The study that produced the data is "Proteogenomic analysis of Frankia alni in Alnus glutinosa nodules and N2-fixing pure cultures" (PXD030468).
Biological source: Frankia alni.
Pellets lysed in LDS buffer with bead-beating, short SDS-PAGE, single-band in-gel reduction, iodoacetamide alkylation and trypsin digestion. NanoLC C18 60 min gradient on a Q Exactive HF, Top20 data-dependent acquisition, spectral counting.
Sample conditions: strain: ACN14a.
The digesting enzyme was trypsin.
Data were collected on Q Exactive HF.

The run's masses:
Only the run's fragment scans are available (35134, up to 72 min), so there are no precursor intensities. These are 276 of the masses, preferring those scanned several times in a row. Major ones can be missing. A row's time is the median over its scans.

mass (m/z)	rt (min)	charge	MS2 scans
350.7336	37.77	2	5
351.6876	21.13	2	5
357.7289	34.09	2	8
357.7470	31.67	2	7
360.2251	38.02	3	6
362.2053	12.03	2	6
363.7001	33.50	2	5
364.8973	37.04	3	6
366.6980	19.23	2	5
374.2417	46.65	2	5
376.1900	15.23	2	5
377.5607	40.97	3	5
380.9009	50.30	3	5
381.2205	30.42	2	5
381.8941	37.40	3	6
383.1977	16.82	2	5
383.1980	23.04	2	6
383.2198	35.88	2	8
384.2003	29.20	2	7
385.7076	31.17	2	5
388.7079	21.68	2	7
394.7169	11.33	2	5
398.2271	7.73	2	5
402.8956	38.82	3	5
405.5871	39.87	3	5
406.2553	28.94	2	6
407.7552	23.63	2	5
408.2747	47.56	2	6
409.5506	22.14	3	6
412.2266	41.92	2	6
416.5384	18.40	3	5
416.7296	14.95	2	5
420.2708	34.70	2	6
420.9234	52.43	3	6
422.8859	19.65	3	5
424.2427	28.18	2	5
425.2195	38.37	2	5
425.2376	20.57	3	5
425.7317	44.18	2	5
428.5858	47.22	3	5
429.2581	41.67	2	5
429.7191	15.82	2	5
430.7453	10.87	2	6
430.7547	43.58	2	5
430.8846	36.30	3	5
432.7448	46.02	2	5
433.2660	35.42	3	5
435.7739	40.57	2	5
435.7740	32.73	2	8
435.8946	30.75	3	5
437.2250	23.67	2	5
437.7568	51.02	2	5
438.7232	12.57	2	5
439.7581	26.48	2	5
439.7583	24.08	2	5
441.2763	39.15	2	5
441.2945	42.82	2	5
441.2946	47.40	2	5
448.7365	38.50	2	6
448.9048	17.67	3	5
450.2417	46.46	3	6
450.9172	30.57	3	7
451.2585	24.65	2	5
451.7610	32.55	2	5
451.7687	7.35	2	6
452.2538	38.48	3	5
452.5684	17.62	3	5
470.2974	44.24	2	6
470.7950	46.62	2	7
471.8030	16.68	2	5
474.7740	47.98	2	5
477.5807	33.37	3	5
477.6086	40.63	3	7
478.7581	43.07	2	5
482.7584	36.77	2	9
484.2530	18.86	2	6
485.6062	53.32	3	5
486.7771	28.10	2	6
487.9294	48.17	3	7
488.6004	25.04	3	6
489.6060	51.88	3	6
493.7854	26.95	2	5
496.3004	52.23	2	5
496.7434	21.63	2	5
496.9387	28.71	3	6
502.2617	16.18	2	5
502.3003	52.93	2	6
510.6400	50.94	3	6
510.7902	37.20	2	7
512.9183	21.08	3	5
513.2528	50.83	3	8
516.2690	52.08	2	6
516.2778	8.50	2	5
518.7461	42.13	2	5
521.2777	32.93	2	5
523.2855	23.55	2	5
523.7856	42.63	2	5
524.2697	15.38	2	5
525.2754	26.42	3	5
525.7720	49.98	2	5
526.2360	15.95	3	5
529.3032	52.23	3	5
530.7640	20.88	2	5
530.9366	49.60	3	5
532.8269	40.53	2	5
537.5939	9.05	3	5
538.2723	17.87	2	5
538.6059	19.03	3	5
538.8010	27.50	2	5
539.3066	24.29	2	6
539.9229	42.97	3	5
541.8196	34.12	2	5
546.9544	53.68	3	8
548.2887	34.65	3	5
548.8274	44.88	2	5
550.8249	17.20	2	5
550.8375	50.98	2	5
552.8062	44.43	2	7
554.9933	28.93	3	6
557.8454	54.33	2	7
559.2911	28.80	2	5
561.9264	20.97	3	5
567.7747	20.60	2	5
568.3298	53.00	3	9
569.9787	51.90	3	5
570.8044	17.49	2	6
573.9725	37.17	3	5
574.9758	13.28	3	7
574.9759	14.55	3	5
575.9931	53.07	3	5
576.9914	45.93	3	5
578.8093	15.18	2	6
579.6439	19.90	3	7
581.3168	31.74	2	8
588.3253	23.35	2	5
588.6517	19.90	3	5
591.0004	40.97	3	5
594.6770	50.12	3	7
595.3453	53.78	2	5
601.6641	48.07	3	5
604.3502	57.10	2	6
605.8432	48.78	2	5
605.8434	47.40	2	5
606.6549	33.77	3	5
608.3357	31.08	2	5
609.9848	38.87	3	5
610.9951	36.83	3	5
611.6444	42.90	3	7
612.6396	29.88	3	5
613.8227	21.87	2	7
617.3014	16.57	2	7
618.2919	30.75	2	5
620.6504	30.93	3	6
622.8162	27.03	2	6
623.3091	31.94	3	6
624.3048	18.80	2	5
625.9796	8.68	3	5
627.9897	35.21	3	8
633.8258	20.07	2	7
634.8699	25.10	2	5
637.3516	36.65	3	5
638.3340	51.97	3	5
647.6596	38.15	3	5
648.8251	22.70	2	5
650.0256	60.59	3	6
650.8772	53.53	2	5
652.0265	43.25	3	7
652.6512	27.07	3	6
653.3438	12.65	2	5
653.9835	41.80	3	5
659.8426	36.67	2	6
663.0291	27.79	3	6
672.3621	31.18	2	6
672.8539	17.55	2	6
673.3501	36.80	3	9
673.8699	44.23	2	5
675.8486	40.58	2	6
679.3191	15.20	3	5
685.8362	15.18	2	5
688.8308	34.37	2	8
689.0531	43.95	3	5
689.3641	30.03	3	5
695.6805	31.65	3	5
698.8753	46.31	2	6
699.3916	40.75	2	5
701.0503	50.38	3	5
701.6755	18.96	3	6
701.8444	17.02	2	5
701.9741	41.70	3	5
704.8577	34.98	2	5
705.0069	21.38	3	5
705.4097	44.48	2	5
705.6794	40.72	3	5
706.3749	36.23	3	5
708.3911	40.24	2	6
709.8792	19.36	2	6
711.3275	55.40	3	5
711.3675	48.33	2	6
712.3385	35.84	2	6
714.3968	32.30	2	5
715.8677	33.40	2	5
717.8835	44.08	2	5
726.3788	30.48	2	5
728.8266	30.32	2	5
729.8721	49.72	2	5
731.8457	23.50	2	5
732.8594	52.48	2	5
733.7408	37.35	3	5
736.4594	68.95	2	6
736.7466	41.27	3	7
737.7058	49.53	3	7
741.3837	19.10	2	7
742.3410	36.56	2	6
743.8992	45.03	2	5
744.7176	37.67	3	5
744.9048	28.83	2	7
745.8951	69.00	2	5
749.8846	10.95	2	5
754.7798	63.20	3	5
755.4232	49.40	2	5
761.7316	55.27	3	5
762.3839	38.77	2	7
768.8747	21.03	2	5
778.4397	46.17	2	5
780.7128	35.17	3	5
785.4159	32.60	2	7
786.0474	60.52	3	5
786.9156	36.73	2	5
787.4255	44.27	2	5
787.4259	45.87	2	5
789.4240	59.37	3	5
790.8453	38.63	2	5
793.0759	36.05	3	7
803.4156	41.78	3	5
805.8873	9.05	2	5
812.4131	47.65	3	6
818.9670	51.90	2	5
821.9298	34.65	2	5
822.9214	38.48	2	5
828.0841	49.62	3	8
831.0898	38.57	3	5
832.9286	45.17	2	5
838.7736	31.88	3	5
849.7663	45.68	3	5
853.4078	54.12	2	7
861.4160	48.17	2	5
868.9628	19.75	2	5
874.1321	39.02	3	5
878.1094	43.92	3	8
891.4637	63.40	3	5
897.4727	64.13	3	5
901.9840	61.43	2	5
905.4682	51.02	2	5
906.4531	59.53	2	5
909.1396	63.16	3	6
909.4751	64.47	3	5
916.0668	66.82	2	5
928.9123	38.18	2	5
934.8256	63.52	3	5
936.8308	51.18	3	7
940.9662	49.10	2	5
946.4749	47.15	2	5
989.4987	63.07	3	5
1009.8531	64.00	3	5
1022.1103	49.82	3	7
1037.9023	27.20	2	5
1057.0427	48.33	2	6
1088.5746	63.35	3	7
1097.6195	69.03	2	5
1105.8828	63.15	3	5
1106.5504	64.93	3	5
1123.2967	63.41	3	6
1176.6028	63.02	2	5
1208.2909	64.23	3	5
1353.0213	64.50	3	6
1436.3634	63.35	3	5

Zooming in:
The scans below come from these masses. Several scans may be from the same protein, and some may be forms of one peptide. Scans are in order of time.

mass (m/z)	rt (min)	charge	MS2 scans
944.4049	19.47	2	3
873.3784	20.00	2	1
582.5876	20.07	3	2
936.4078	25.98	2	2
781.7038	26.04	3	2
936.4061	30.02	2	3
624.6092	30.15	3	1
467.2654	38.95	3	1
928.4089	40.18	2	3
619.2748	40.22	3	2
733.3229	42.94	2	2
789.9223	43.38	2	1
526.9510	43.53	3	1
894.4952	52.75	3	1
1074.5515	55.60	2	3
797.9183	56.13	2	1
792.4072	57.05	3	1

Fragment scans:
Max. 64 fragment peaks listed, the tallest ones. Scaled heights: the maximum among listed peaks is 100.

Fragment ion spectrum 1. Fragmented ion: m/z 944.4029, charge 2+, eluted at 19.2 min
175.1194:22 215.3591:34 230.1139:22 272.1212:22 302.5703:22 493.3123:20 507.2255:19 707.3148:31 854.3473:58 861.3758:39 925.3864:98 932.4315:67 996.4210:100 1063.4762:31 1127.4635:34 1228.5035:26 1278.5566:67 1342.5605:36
Fragment assignments:
175.1194  y1+ +R
707.3148  y6+
854.3473  y7+ +M(+15.99)
925.3864  y8+ +A
996.4210  y9+ +A
1127.4635  y10+ +M
1228.5035  y11+ +T
1342.5605  y12+ +N
1278.5566  y12-CH4SO+
272.1212  b3-H2O+
230.1139  int TQ
Rank 1: STTQQNTMAAM(+15.99)AEM(+15.99)GQR
Assignment confidence: very strong
Next best: -

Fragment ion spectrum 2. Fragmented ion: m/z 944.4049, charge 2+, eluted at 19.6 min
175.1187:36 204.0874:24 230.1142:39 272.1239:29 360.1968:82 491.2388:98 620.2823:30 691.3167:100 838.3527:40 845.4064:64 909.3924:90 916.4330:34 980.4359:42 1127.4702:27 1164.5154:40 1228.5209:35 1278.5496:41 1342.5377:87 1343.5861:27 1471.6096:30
Same precursor as scan 1 and at about the same time. A modification may sit on another residue here, which would move the fragments between the two sites. Recurring here: scan 1's y1+, y10+, y11+ and y12+.
Fragment assignments:
175.1187  y1+ +R
360.1968  y3+ +GQ
491.2388  y4+ +M
620.2823  y5+ +E
691.3167  y6+ +A
838.3527  y7+ +M(+15.99)
909.3924  y8+ +A
980.4359  y9+ +A
1127.4702  y10+ +M(+15.99)
1228.5209  y11+ +T
1342.5377  y12+ +N
916.4330  y9-CH4SO+
1164.5154  y11-CH4SO+
1278.5496  y12-CH4SO+
272.1239  b3-H2O+
230.1142  int TQ
Rank 1: STTQQNTM(+15.99)AAM(+15.99)AEMGQR
Assignment confidence: very strong
Next best: -

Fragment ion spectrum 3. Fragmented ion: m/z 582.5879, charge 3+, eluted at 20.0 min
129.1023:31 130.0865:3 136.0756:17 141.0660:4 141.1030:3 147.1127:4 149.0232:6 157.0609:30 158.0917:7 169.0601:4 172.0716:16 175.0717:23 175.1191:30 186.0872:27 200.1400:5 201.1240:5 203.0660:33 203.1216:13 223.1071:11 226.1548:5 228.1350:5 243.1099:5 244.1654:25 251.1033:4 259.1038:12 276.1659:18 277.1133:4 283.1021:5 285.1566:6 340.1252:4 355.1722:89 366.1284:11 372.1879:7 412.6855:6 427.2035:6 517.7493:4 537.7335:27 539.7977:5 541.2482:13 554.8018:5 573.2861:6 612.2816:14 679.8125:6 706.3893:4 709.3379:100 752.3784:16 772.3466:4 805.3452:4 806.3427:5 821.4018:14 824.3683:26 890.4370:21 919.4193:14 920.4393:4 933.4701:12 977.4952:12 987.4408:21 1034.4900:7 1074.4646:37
Fragment assignments:
175.1191  y1+ +R
427.2035  y3+ +HD
541.2482  y4+ +N
612.2816  y5+ +A
709.3379  y6+ +P
355.1722  y6++
824.3683  y7+ +D
412.6855  y7++
1074.4646  y9+ +SY
537.7335  y9++
679.8125  y12++ +GNI
772.3466  y14++ +GQ
203.0660  b2+ +SD
158.0917  y1-NH3+
175.0717  a2+
172.0716  int GN
186.0872  int GQ
200.1400  int NI-CO
201.1240  int IS
223.1071  int SY-CO
228.1350  int NI
243.1099  int GQG
251.1033  int SY
285.1566  int GNI
366.1284  int SYD
372.1879  int GNIS
136.0756  Imm-Y
Rank 1: SDGQGNISYDPANHDR
Assignment confidence: very strong
Next best: -

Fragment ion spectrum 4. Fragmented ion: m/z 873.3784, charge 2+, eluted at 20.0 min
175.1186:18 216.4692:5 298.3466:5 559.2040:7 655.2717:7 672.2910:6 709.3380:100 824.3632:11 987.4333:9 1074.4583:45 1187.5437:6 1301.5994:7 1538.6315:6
Same neutral mass as scan 3, at another charge and at about the same time. Shared peaks include that scan's y1+, y6+, y7+ and y9+.
Fragment assignments:
175.1186  y1+ +R
709.3380  y6+
824.3632  y7+ +D
987.4333  y8+ +Y
1074.4583  y9+ +S
1187.5437  y10+ +I
1301.5994  y11+ +N
559.2040  b6+
672.2910  b7+ +I
655.2717  b7-NH3+
Rank 1: SDGQGNISYDPANHDR
Assignment confidence: strong
Next best: -

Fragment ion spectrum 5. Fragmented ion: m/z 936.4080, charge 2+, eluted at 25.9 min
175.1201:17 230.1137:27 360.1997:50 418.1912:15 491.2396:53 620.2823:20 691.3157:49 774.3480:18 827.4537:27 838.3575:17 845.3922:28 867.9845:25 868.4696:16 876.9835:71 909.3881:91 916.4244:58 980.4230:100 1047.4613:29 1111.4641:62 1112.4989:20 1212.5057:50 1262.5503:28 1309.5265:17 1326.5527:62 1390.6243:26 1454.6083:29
Compared with scan 1, this peptide measures about 15.99 Da lighter. Shared peaks include that scan's y1+. Moved by the same mass: scan 1's y6+ to 691.3157, y7+ to 838.3575, y8+ to 909.3881, y9+ to 980.4230, y10+ to 1111.4641.
Fragment assignments:
175.1201  y1+ +R
360.1997  y3+ +GQ
491.2396  y4+ +M
620.2823  y5+ +E
691.3157  y6+ +A
838.3575  y7+ +M(+15.99)
909.3881  y8+ +A
980.4230  y9+ +A
1111.4641  y10+ +M
1212.5057  y11+ +T
1326.5527  y12+ +N
1454.6083  y13+ +Q
418.1912  b4+
774.3480  y7-CH4SO+
845.3922  y8-CH4SO+
916.4244  y9-CH4SO+
1047.4613  y10-CH4SO+
1262.5503  y12-CH4SO+
1309.5265  y12-NH3+
230.1137  int TQ
Rank 1: STTQQNTMAAM(+15.99)AEMGQR
Assignment confidence: very strong
Next best: -

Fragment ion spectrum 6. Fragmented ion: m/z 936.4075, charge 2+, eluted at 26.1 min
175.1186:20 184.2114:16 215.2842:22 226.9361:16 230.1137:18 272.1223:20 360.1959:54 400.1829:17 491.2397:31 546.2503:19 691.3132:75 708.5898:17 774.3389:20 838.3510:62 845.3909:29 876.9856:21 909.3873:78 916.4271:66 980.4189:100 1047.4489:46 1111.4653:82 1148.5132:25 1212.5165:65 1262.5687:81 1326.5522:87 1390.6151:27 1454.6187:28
Same precursor as scan 5 and at about the same time. The peaks in common include scan 5's y6+, y7+, y8+, y9+, y10+, y11+, y12+ and y13+.
Fragment assignments:
175.1186  y1+ +R
360.1959  y3+ +GQ
491.2397  y4+ +M
691.3132  y6+ +AE
838.3510  y7+ +M(+15.99)
909.3873  y8+ +A
980.4189  y9+ +A
1111.4653  y10+ +M
1212.5165  y11+ +T
1326.5522  y12+ +N
1454.6187  y13+ +Q
546.2503  b5+
845.3909  y8-CH4SO+
916.4271  y9-CH4SO+
1148.5132  y11-CH4SO+
1390.6151  y13-CH4SO+
272.1223  b3-H2O+
400.1829  b4-H2O+
230.1137  int TQ
Rank 1: STTQQNTMAAM(+15.99)AEMGQR
Assignment confidence: very strong
Next best: -

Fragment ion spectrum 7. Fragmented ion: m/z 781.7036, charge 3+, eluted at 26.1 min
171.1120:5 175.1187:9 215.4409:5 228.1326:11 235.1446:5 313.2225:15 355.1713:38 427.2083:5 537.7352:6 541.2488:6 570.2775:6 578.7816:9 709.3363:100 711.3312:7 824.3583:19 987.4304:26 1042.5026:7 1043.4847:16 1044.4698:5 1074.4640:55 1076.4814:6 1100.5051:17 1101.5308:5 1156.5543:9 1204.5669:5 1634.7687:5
Relative to scan 4, this peptide measures about 597.35 Da heavier. The peaks in common include scan 4's y1+, y6+, y7+, y8+ and y9+. Moved by the same mass: that scan's b6+ to 1156.5543 (b12+ here).
Fragment assignments:
175.1187  y1+ +R
427.2083  y3+ +HD
541.2488  y4+ +N
709.3363  y6+ +PA
355.1713  y6++
824.3583  y7+ +D
987.4304  y8+ +Y
1074.4640  y9+ +S
537.7352  y9++
171.1120  b2+ +IG
228.1326  b3+ +G
1042.5026  b11+
1156.5543  b12+ +N
578.7816  b12++
1634.7687  b16+
570.2775  b12-NH3++
1076.4814  b21-NH3++
Rank 1: IGGIEKSDGQGNISYDPANHDR
Assignment confidence: very strong
Next best: -

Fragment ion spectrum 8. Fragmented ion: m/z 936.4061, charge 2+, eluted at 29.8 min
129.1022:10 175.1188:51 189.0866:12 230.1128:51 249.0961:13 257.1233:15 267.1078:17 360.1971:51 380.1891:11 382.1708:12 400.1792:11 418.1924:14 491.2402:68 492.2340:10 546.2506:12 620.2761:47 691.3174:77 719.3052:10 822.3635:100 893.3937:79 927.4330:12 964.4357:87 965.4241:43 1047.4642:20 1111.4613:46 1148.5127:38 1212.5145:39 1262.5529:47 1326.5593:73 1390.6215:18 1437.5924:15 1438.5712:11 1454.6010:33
Same precursor as scan 6, but 4 min later. A modification may sit on another residue here, which would move the fragments between the two sites. Shared peaks include scan 6's y1+, y3+, y4+, y6+, y10+, y11+, y12+ and y13+.
Fragment assignments:
175.1188  y1+ +R
360.1971  y3+ +GQ
491.2402  y4+ +M
620.2761  y5+ +E
691.3174  y6+ +A
822.3635  y7+ +M
893.3937  y8+ +A
964.4357  y9+ +A
1111.4613  y10+ +M(+15.99)
1212.5145  y11+ +T
1326.5593  y12+ +N
1454.6010  y13+ +Q
189.0866  b2+ +ST
418.1924  b4+ +TQ
546.2506  b5+ +Q
1047.4642  y10-CH4SO+
1148.5127  y11-CH4SO+
1262.5529  y12-CH4SO+
1390.6215  y13-CH4SO+
1437.5924  y13-NH3+
719.3052  y13-NH3++
400.1792  b4-H2O+
230.1128  int TQ
257.1233  int QQ
Rank 1: STTQQNTM(+15.99)AAMAEMGQR
Assignment confidence: very strong
Next best: -

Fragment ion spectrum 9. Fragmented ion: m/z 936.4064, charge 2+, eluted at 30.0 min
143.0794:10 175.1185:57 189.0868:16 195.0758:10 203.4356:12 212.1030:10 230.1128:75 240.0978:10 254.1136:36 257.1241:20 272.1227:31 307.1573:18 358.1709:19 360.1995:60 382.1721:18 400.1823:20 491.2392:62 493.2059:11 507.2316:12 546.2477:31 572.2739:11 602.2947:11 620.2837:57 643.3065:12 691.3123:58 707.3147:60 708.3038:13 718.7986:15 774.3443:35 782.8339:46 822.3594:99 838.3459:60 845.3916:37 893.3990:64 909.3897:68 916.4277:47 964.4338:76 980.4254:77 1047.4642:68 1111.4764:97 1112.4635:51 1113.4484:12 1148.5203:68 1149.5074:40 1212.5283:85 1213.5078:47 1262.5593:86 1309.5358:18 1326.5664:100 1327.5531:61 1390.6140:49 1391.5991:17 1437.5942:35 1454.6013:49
The same precursor as scan 8 and at about the same time. Shared peaks include that scan's y6+, y7+, y8+, y9+, y10+, y11+, y12+ and y13+.
Fragment assignments:
175.1185  y1+ +R
360.1995  y3+ +GQ
491.2392  y4+ +M
620.2837  y5+ +E
691.3123  y6+ +A
822.3594  y7+ +M
893.3990  y8+ +A
964.4338  y9+ +A
1111.4764  y10+ +M(+15.99)
1212.5283  y11+ +T
1326.5664  y12+ +N
1454.6013  y13+ +Q
189.0868  b2+ +ST
546.2477  b5+ +TQQ
1047.4642  y10-CH4SO+
1148.5203  y11-CH4SO+
1262.5593  y12-CH4SO+
1309.5358  y12-NH3+
1390.6140  y13-CH4SO+
1437.5942  y13-NH3+
718.7986  y13-H2O++
782.8339  y14-H2O++
272.1227  b3-H2O+
400.1823  b4-H2O+
212.1030  int TQ-H2O
230.1128  int TQ
257.1241  int QQ
358.1709  int TQQ
Rank 1: STTQQNTM(+15.99)AAMAEMGQR
Assignment confidence: moderate
Next best: STTQQNTMAAM(+15.99)AEMGQR (very weak)
These differ only in where the modification sits.

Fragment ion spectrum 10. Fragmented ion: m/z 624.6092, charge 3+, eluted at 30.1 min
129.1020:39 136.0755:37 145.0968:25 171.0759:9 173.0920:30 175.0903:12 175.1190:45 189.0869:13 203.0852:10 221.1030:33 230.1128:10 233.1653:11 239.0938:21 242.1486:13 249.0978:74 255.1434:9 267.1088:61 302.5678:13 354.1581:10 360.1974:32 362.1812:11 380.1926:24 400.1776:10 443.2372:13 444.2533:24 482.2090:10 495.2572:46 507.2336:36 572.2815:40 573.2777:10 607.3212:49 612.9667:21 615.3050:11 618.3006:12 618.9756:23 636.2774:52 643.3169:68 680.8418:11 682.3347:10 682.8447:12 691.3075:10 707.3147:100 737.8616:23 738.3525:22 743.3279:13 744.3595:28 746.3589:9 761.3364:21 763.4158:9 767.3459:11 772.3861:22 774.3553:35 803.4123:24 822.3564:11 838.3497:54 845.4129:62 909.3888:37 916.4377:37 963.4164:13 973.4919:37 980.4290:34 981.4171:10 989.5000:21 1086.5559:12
Same neutral mass as scan 5, in a different charge state, but 4 min later. A modification may sit on another residue here, which would move the fragments between the two sites. Shared peaks include scan 5's y1+, y3+, y7+, y8+ and y9+.
Fragment assignments:
175.1190  y1+ +R
360.1974  y3+ +GQ
507.2336  y4+ +M(+15.99)
636.2774  y5+ +E
707.3147  y6+ +A
354.1581  y6++
838.3497  y7+ +M
909.3888  y8+ +A
980.4290  y9+ +A
189.0869  b2+ +ST
761.3364  b7+
963.4164  b9+ +MA
443.2372  y4-CH4SO+
572.2815  y5-CH4SO+
643.3169  y6-CH4SO+
774.3553  y7-CH4SO+
482.2090  y9-NH3++
171.0759  b2-H2O+
400.1776  b4-H2O+
743.3279  b7-H2O+
Rank 1: STTQQNTMAAMAEM(+15.99)GQR
Assignment confidence: very strong
Next best: -

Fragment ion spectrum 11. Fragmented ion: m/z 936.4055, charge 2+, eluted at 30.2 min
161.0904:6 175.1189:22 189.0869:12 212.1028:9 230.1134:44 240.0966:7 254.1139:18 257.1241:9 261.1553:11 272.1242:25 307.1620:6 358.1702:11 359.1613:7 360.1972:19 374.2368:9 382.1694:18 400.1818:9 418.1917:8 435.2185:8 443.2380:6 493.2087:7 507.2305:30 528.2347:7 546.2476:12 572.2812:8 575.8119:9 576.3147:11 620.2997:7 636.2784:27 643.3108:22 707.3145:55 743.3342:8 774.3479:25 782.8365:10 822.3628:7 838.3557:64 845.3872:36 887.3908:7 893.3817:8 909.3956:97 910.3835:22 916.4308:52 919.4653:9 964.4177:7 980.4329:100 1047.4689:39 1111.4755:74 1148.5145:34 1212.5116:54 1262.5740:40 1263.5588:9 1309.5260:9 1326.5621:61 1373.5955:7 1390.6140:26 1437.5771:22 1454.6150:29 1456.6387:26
The same precursor as scan 8 and at about the same time. A modification may sit on another residue here, which would move the fragments between the two sites. Recurring here: that scan's b4+, b5+, y1+, y3+, y10+, y11+, y12+ and y13+.
Fragment assignments:
175.1189  y1+ +R
360.1972  y3+ +GQ
507.2305  y4+ +M(+15.99)
636.2784  y5+ +E
707.3145  y6+ +A
838.3557  y7+ +M
909.3956  y8+ +A
980.4329  y9+ +A
1111.4755  y10+ +M
1212.5116  y11+ +T
1326.5621  y12+ +N
1454.6150  y13+ +Q
189.0869  b2+ +ST
418.1917  b4+ +TQ
546.2476  b5+ +Q
443.2380  y4-CH4SO+
572.2812  y5-CH4SO+
916.4308  y9-CH4SO+
1047.4689  y10-CH4SO+
1148.5145  y11-CH4SO+
1309.5260  y12-NH3+
1390.6140  y13-CH4SO+
1437.5771  y13-NH3+
782.8365  y14-H2O++
272.1242  b3-H2O+
400.1818  b4-H2O+
528.2347  b5-H2O+
743.3342  b7-H2O+
161.0904  a2+
212.1028  int TQ-H2O
230.1134  int TQ
257.1241  int QQ
358.1702  int TQQ
Rank 1: STTQQNTMAAMAEM(+15.99)GQR
Assignment confidence: very strong
Next best: -

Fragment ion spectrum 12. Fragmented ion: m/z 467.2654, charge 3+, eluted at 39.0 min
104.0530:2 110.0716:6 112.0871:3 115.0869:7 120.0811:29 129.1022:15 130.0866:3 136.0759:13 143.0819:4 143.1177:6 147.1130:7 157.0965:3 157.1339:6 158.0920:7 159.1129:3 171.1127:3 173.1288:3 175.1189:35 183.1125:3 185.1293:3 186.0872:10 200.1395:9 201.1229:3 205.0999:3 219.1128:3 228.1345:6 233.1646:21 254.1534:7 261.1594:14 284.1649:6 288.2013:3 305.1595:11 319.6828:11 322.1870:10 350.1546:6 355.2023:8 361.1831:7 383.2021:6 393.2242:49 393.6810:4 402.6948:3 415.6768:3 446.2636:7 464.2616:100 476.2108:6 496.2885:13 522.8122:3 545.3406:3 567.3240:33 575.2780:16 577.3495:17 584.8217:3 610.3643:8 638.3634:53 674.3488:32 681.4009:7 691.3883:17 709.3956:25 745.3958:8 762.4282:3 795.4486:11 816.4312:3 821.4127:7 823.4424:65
Fragment assignments:
175.1189  y1+ +R
322.1870  y2+ +F
393.2242  y3+ +A
464.2616  y4+ +A
577.3495  y5+ +I
691.3883  y6+ +N
762.4282  y7+ +A
383.2021  b3+ +RPE
496.2885  b4+ +I
567.3240  b5+ +A
284.1649  b5++
638.3634  b6+ +A
319.6828  b6++
709.3956  b7+ +A
355.2023  b7++
823.4424  b8+ +N
158.0920  y1-NH3+
305.1595  y2-NH3+
745.3958  y7-NH3+
816.4312  y8-NH3+
610.3643  a6+
681.4009  a7+
795.4486  a8+
115.0869  int AA-CO
143.0819  int AA
157.1339  int IA-CO
185.1293  int IA
186.0872  int AN
200.1395  int NI-CO
219.1128  int AF
228.1345  int NI
112.0871  Imm-R-NH3
120.0811  Imm-F
Rank 1: RPEIAAANIAAFR
Assignment confidence: very strong
Next best: -

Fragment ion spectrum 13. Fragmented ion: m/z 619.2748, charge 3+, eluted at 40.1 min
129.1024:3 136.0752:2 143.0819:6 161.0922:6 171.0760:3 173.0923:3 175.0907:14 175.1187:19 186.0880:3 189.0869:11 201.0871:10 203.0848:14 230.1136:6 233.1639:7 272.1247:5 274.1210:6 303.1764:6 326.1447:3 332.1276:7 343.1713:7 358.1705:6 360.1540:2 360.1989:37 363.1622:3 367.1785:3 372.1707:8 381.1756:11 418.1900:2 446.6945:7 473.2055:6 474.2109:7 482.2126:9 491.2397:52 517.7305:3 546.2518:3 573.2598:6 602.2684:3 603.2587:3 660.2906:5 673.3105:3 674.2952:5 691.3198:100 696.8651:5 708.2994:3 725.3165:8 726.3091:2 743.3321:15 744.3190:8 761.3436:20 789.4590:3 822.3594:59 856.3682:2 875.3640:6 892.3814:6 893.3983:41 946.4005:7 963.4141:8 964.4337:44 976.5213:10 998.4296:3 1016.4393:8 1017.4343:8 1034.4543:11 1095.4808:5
Relative to scan 11, this peptide measures about 15.99 Da lighter. Shared peaks include scan 11's b2+, b4+, b5+, y1+ and y3+. Moved by the same mass: that scan's y4+ to 491.2397, y6+ to 691.3198, y7+ to 822.3594, y8+ to 893.3983, y9+ to 964.4337.
Fragment assignments:
175.1187  y1+ +R
303.1764  y2+ +Q
360.1989  y3+ +G
491.2397  y4+ +M
691.3198  y6+ +AE
822.3594  y7+ +M
893.3983  y8+ +A
964.4337  y9+ +A
1095.4808  y10+ +M
189.0869  b2+ +ST
418.1900  b4+ +TQ
546.2518  b5+ +Q
660.2906  b6+ +N
761.3436  b7+ +T
892.3814  b8+ +M
963.4141  b9+ +A
1034.4543  b10+ +A
343.1713  y3-NH3+
474.2109  y4-NH3+
602.2684  y5-H2O+
603.2587  y5-NH3+
673.3105  y6-H2O+
674.2952  y6-NH3+
171.0760  b2-H2O+
272.1247  b3-H2O+
743.3321  b7-H2O+
744.3190  b7-NH3+
875.3640  b8-NH3+
946.4005  b9-NH3+
1016.4393  b10-H2O+
1017.4343  b10-NH3+
161.0922  a2+
143.0819  int AA
173.0923  int AE-CO
175.0907  int MA-CO
186.0880  int GQ
201.0871  int AE
203.0848  int MA
230.1136  int TQ
274.1210  int MAA
332.1276  int MAE
358.1705  int TQQ
Rank 1: STTQQNTMAAMAEMGQR
Assignment confidence: very strong
Next best: -

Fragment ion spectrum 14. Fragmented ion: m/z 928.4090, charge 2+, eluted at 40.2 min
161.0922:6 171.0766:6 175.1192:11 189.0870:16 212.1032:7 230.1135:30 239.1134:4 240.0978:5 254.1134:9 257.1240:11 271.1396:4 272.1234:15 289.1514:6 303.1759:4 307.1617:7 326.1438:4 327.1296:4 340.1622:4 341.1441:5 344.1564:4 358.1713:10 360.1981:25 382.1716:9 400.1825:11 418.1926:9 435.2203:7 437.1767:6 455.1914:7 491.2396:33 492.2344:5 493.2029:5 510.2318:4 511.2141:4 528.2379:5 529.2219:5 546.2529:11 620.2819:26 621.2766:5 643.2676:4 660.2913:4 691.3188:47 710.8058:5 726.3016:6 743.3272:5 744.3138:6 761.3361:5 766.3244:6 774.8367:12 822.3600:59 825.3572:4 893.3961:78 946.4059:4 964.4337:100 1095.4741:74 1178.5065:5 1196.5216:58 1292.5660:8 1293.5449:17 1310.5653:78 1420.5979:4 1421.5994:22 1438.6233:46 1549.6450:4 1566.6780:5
The same neutral mass as scan 13, at another charge and at about the same time. The peaks in common include that scan's y2+, y3+, y4+, y6+, y7+, y8+, y9+ and y10+.
Fragment assignments:
175.1192  y1+ +R
303.1759  y2+ +Q
360.1981  y3+ +G
491.2396  y4+ +M
620.2819  y5+ +E
691.3188  y6+ +A
822.3600  y7+ +M
893.3961  y8+ +A
964.4337  y9+ +A
1095.4741  y10+ +M
1196.5216  y11+ +T
1310.5653  y12+ +N
1438.6233  y13+ +Q
1566.6780  y14+ +Q
189.0870  b2+ +ST
418.1926  b4+ +TQ
546.2529  b5+ +Q
660.2913  b6+ +N
761.3361  b7+ +T
1178.5065  y11-H2O+
1293.5449  y12-NH3+
1421.5994  y13-NH3+
710.8058  y13-H2O++
1549.6450  y14-NH3+
774.8367  y14-H2O++
825.3572  y15-H2O++
171.0766  b2-H2O+
272.1234  b3-H2O+
400.1825  b4-H2O+
528.2379  b5-H2O+
529.2219  b5-NH3+
643.2676  b6-NH3+
743.3272  b7-H2O+
744.3138  b7-NH3+
161.0922  a2+
212.1032  int TQ-H2O
230.1135  int TQ
257.1240  int QQ
326.1438  int QNT-H2O
340.1622  int TQQ-H2O
344.1564  int QNT
358.1713  int TQQ
Rank 1: STTQQNTMAAMAEMGQR
Assignment confidence: very strong
Next best: -

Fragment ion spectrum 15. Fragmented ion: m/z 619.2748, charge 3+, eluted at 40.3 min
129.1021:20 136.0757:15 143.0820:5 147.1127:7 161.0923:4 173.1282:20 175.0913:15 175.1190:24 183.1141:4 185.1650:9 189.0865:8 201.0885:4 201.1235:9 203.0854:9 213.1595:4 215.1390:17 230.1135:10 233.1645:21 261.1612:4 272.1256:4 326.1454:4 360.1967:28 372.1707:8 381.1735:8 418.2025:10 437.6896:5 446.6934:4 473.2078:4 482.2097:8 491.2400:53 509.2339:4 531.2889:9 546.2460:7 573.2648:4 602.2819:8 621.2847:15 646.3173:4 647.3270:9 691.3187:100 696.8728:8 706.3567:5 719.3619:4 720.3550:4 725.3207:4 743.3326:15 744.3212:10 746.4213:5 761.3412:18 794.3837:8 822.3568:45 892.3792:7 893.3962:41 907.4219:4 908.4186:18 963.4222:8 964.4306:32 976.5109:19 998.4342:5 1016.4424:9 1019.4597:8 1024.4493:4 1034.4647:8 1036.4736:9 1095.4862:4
Same precursor as scan 13 and at about the same time. Shared peaks include that scan's y1+, y3+, y4+, y6+, y7+, y8+, y9+ and y10+.
Fragment assignments:
175.1190  y1+ +R
360.1967  y3+ +GQ
491.2400  y4+ +M
691.3187  y6+ +AE
822.3568  y7+ +M
893.3962  y8+ +A
964.4306  y9+ +A
1095.4862  y10+ +M
189.0865  b2+ +ST
546.2460  b5+ +TQQ
761.3412  b7+ +NT
892.3792  b8+ +M
963.4222  b9+ +A
1034.4647  b10+ +A
272.1256  b3-H2O+
743.3326  b7-H2O+
744.3212  b7-NH3+
1016.4424  b10-H2O+
161.0923  a2+
143.0820  int AA
175.0913  int MA-CO
201.0885  int AE
203.0854  int MA
230.1135  int TQ
Rank 1: STTQQNTMAAMAEMGQR
Assignment confidence: very strong
Next best: -

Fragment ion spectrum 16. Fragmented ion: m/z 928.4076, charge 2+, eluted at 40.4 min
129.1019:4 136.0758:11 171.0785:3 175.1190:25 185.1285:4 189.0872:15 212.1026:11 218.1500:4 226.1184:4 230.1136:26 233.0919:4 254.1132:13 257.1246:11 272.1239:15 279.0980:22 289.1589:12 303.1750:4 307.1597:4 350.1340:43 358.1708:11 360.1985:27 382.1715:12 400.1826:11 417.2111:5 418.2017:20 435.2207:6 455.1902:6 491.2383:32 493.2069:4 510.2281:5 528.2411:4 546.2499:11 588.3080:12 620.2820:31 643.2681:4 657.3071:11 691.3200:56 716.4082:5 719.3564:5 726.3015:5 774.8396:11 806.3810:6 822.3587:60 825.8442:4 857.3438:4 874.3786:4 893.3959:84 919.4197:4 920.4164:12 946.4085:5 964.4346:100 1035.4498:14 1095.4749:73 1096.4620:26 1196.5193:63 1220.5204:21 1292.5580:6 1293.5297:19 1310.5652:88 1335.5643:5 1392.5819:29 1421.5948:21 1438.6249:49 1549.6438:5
Same neutral mass as scan 13, at another charge and at about the same time. Recurring here: scan 13's y2+, y3+, y4+, y6+, y7+, y8+, y9+ and y10+.
Fragment assignments:
175.1190  y1+ +R
303.1750  y2+ +Q
360.1985  y3+ +G
491.2383  y4+ +M
620.2820  y5+ +E
691.3200  y6+ +A
822.3587  y7+ +M
893.3959  y8+ +A
964.4346  y9+ +A
1095.4749  y10+ +M
1196.5193  y11+ +T
1310.5652  y12+ +N
1438.6249  y13+ +Q
189.0872  b2+ +ST
546.2499  b5+ +TQQ
1292.5580  y12-H2O+
1293.5297  y12-NH3+
1421.5948  y13-NH3+
1549.6438  y14-NH3+
774.8396  y14-H2O++
171.0785  b2-H2O+
272.1239  b3-H2O+
400.1826  b4-H2O+
528.2411  b5-H2O+
643.2681  b6-NH3+
874.3786  b8-H2O+
212.1026  int TQ-H2O
230.1136  int TQ
257.1246  int QQ
358.1708  int TQQ
Rank 1: STTQQNTMAAMAEMGQR
Assignment confidence: very strong
Next best: -

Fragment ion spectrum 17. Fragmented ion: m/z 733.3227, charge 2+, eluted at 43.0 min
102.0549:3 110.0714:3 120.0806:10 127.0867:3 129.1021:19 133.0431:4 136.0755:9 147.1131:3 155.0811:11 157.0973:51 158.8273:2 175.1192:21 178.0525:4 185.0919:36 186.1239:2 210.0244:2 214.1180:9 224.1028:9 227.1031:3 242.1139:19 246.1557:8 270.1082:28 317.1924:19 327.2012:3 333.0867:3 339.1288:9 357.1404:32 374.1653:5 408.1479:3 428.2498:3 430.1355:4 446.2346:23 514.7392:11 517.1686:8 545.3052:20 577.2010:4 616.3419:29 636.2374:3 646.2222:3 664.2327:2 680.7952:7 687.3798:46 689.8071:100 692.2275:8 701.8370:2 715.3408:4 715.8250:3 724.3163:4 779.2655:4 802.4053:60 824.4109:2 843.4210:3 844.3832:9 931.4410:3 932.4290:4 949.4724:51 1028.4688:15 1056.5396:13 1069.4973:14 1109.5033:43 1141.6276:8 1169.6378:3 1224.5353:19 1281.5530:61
Fragment assignments:
175.1192  y1+ +R
246.1557  y2+ +A
317.1924  y3+ +A
446.2346  y4+ +E
545.3052  y5+ +V
616.3419  y6+ +A
687.3798  y7+ +A
802.4053  y8+ +D
949.4724  y9+ +F
1109.5033  y10+ +C(+57.02)
1224.5353  y11+ +D
1281.5530  y12+ +G
689.8071  y13++ +P
185.0919  b2+ +SP
242.1139  b3+ +G
357.1404  b4+ +D
517.1686  b5+ +C(+57.02)
664.2327  b6+ +F
779.2655  b7+ +D
680.7952  y13-H2O++
224.1028  b3-H2O+
339.1288  b4-H2O+
646.2222  b6-H2O+
157.0973  a2+
214.1180  a3+
724.3163  precursor-H2O++
127.0867  int PG-CO
155.0811  int PG
270.1082  int PGD
333.0867  int GDC(+57.02)
430.1355  int PGDC(+57.02)
102.0549  Imm-E
120.0806  Imm-F
133.0431  Imm-C(cam)
Rank 1: SPGDC(+57.02)FDAAVEAAR
Assignment confidence: very strong
Next best: -

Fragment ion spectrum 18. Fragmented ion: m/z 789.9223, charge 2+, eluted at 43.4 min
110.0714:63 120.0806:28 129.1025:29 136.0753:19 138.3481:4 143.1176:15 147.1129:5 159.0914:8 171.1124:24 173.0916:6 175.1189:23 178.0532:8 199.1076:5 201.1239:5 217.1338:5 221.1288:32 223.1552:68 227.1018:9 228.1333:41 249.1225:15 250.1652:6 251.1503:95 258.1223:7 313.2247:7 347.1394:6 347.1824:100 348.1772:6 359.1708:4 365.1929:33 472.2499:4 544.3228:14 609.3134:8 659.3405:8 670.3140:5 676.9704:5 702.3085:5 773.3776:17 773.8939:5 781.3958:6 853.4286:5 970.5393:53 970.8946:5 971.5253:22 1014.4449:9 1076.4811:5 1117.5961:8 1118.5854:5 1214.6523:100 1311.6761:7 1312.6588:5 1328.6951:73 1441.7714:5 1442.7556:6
Fragment assignments:
175.1189  y1+ +R
970.5393  y9+
1117.5961  y10+ +F
1214.6523  y11+ +P
1328.6951  y12+ +N
1441.7714  y13+ +L
251.1503  b2+ +HL
365.1929  b3+ +N
609.3134  b5+ +PF
1311.6761  y12-NH3+
347.1824  b3-H2O+
223.1552  a2+
228.1333  int LN
359.1708  int NPF
110.0714  Imm-H
120.0806  Imm-F
Rank 1: HLNPFPANTGEILR
Assignment confidence: strong
Next best: -

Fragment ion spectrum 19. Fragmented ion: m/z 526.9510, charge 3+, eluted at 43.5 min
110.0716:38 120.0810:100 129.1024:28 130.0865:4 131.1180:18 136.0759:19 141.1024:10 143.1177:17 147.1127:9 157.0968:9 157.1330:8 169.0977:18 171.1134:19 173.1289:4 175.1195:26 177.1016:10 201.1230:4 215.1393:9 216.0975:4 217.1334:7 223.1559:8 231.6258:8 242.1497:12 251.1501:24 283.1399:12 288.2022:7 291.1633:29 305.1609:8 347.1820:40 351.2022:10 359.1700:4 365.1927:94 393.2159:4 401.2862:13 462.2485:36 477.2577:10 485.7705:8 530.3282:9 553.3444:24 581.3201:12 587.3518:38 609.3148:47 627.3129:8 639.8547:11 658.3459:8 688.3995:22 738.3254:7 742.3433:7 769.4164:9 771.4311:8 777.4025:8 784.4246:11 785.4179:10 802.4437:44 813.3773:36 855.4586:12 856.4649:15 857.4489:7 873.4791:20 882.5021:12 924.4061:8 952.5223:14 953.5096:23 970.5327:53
The same neutral mass as scan 18, at another charge and at about the same time. The peaks in common include that scan's b2+, b3+, b5+, y1+ and y9+.
Fragment assignments:
175.1195  y1+ +R
288.2022  y2+ +L
401.2862  y3+ +I
530.3282  y4+ +E
587.3518  y5+ +G
688.3995  y6+ +T
802.4437  y7+ +N
873.4791  y8+ +A
970.5327  y9+ +P
485.7705  y9++
251.1501  b2+ +HL
365.1927  b3+ +N
462.2485  b4+ +P
231.6258  b4++
609.3148  b5+ +F
305.1609  b5++
777.4025  b7+ +PA
784.4246  y7-H2O+
785.4179  y7-NH3+
393.2159  y7-NH3++
855.4586  y8-H2O+
952.5223  y9-H2O+
953.5096  y9-NH3+
477.2577  y9-NH3++
347.1820  b3-H2O+
223.1559  a2+
581.3201  a5+
141.1024  int PA-CO
169.0977  int PA
216.0975  int NT
283.1399  int PAN
359.1700  int NPF
110.0716  Imm-H
120.0810  Imm-F
Rank 1: HLNPFPANTGEILR
Assignment confidence: very strong
Next best: -

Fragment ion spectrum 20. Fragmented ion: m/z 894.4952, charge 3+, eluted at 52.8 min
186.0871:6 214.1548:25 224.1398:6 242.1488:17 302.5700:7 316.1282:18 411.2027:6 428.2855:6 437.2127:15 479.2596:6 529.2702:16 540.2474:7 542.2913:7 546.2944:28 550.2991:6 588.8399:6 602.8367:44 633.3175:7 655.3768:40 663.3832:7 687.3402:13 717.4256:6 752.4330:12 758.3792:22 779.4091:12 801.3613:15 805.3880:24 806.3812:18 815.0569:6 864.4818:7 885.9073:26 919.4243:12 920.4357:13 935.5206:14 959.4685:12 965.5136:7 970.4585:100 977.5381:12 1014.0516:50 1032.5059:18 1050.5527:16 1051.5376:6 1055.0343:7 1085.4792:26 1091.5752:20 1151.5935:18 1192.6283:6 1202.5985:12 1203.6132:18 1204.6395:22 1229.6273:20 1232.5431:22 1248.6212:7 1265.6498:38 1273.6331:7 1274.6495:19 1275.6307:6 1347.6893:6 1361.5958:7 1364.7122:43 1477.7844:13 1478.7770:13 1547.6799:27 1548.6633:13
Fragment assignments:
717.4256  y7+
864.4818  y8+ +F
935.5206  y9+ +A
1050.5527  y10+ +D
1151.5935  y11+ +T
1265.6498  y12+ +N
633.3175  y12++
1364.7122  y13+ +V
1477.7844  y14+ +I
965.5136  y19++
1014.0516  y20++ +P
186.0871  b2+ +AN
542.2913  b5+ +LKD
655.3768  b6+ +L
752.4330  b7+ +P
977.5381  b10+ +PGA
1091.5752  b11+ +N
546.2944  b11++
602.8367  b12++ +L
1248.6212  y12-NH3+
1347.6893  y13-NH3+
437.2127  int PPGAN
550.2991  int PPGANL
1478.7770  y14+ M+1
Rank 1: ANLKDLPPGANLIVNTDAFTGGNLKK
Assignment confidence: very strong
Next best: -

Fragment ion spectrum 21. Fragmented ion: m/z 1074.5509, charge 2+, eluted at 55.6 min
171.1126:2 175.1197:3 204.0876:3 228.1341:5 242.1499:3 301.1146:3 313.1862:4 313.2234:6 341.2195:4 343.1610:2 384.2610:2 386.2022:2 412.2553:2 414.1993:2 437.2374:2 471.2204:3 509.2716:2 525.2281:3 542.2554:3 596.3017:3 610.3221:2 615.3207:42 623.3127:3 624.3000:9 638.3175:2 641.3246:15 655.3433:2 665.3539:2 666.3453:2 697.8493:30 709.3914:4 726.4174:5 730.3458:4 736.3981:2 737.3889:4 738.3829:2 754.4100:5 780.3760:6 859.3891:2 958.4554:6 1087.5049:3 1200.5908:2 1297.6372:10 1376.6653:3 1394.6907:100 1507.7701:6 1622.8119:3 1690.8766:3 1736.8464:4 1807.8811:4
Fragment assignments:
175.1197  y1+ +R
615.3207  y6+
730.3458  y7+ +D
859.3891  y8+ +E
958.4554  y9+ +V
1087.5049  y10+ +E
1200.5908  y11+ +L
1297.6372  y12+ +P
1394.6907  y13+ +P
697.8493  y13++
1507.7701  y14+ +I
1622.8119  y15+ +D
1736.8464  y16+ +N
1807.8811  y17+ +A
171.1126  b2+ +VA
228.1341  b3+ +G
341.2195  b4+ +I
412.2553  b5+ +A
641.3246  b7+ +ND
754.4100  b8+ +I
509.2716  b6-NH3+
623.3127  b7-H2O+
624.3000  b7-NH3+
736.3981  b8-H2O+
737.3889  b8-NH3+
313.2234  a4+
384.2610  a5+
726.4174  a8+
242.1499  int AGI
301.1146  int AND
313.1862  int AGIA
343.1610  int NDI
414.1993  int IAND
437.2374  int PPLE
665.3539  int PPLEVE
Rank 1: VAGIANDIPPLEVEDPSGQAR
Assignment confidence: very strong
Next best: -

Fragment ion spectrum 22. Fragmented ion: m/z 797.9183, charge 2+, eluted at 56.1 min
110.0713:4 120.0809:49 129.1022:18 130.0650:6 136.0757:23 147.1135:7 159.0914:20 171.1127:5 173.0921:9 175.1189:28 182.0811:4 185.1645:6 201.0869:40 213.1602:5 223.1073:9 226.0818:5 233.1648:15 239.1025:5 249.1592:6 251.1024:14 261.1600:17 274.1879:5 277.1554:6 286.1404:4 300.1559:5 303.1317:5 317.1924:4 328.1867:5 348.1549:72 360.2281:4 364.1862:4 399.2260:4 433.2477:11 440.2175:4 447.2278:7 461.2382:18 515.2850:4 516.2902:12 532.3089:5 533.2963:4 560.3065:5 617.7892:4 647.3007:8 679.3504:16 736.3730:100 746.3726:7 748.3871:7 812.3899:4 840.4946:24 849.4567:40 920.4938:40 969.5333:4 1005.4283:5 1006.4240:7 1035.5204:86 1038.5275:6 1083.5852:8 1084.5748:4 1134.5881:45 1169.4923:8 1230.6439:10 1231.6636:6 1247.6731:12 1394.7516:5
Fragment assignments:
175.1189  y1+ +R
274.1879  y2+ +V
516.2902  y4+ +NQ
679.3504  y5+ +Y
736.3730  y6+ +G
849.4567  y7+ +I
920.4938  y8+ +A
1035.5204  y9+ +D
1134.5881  y10+ +V
1247.6731  y11+ +L
1394.7516  y12+ +F
201.0869  b2+ +AE
348.1549  b3+ +F
461.2382  b4+ +L
560.3065  b5+ +V
746.3726  b7+ +DA
1230.6439  y11-NH3+
173.0921  a2+
433.2477  a4+
532.3089  a5+
171.1127  int IG
185.1645  int LV-CO
213.1602  int LV
233.1648  int FL-CO
261.1600  int FL
286.1404  int VDA
300.1559  int DAI
328.1867  int LVD
360.2281  int FLV
399.2260  int LVDA
120.0809  Imm-F
136.0757  Imm-Y
Rank 1: AEFLVDAIGYNQVR
Assignment confidence: very strong
Next best: -

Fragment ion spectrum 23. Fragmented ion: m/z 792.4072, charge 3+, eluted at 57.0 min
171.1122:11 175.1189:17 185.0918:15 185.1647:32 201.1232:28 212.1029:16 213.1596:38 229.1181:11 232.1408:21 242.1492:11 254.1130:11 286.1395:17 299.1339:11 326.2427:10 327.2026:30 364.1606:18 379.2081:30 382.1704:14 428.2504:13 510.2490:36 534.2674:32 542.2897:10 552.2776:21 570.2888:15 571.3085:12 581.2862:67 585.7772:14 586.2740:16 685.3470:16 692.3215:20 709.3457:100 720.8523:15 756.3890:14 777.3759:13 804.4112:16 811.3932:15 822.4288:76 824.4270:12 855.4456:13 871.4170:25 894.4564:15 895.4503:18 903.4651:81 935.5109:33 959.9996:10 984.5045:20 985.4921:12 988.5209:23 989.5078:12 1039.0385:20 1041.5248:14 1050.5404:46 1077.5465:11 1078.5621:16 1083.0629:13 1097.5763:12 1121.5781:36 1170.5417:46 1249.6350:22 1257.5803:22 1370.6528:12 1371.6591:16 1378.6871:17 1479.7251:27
Fragment assignments:
175.1189  y1+ +R
232.1408  y2+ +G
379.2081  y3+ +F
510.2490  y4+ +M
581.2862  y5+ +A
709.3457  y6+ +Q
822.4288  y7+ +L
935.5109  y8+ +L
1050.5404  y9+ +D
1121.5781  y10+ +A
1249.6350  y11+ +Q
1378.6871  y12+ +E
1479.7251  y13+ +T
804.4112  y14++ +K
903.4651  y16++ +PT
959.9996  y17++ +L
988.5209  y18++ +G
1039.0385  y19++ +T
212.1029  b3+ +GGP
299.1339  b4+ +S
570.2888  b7+ +TGL
720.8523  b15++
692.3215  y6-NH3+
894.4564  y16-H2O++
382.1704  b5-H2O+
552.2776  b7-H2O+
542.2897  a7+
171.1122  int GL
185.0918  int PS
201.1232  int DL-CO
229.1181  int DL
242.1492  int LQ
286.1395  int PST
327.2026  int PTK
428.2504  int PTKT
685.3470  int PTKTEQ
Rank 1: GGPSTGLPTKTEQADLLQAMFGR
Assignment confidence: very strong
Next best: -

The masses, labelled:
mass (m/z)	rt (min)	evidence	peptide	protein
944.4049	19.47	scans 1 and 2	STTQQNTM(+15.99)AAM(+15.99)AEMGQR	nifH
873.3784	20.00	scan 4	SDGQGNISYDPANHDR	Oxidoreductase,alpha subunit (Q0RRU9)
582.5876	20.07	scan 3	SDGQGNISYDPANHDR	Oxidoreductase,alpha subunit (Q0RRU9)
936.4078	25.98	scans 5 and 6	STTQQNTMAAM(+15.99)AEMGQR	nifH
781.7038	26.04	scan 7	IGGIEKSDGQGNISYDPANHDR	Oxidoreductase,alpha subunit (Q0RRU9)
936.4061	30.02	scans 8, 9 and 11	STTQQNTM(+15.99)AAMAEMGQR	nifH
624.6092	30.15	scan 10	STTQQNTMAAMAEM(+15.99)GQR	nifH
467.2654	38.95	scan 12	RPEIAAANIAAFR	Oxidoreductase,alpha subunit (Q0RRU9)
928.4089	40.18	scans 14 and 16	STTQQNTMAAMAEMGQR	nifH
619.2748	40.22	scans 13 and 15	STTQQNTMAAMAEMGQR	nifH
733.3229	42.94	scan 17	SPGDC(+57.02)FDAAVEAAR	Oxidoreductase,alpha subunit (Q0RRU9)
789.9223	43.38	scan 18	HLNPFPANTGEILR	Oxidoreductase,alpha subunit (Q0RRU9)
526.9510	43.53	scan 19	HLNPFPANTGEILR	Oxidoreductase,alpha subunit (Q0RRU9)
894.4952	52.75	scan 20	ANLKDLPPGANLIVNTDAFTGGNLKK	Oxidoreductase,alpha subunit (Q0RRU9)
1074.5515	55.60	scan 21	VAGIANDIPPLEVEDPSGQAR	Oxidoreductase,alpha subunit (Q0RRU9)
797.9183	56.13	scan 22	AEFLVDAIGYNQVR	Oxidoreductase,alpha subunit (Q0RRU9)
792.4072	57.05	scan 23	GGPSTGLPTKTEQADLLQAMFGR	Oxidoreductase,alpha subunit (Q0RRU9)

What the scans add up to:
- Scans 3, 4, 7, 12, 17, 18, 19, 20, 21, 22 and 23: 9 peptides of Oxidoreductase,alpha subunit (FRAAL1051, Q0RRU9). These scans cover residues 126-151, 231-243, 379-401, 414-427, 506-527, 536-556, 590-603 and 624-637 of its 656 residues.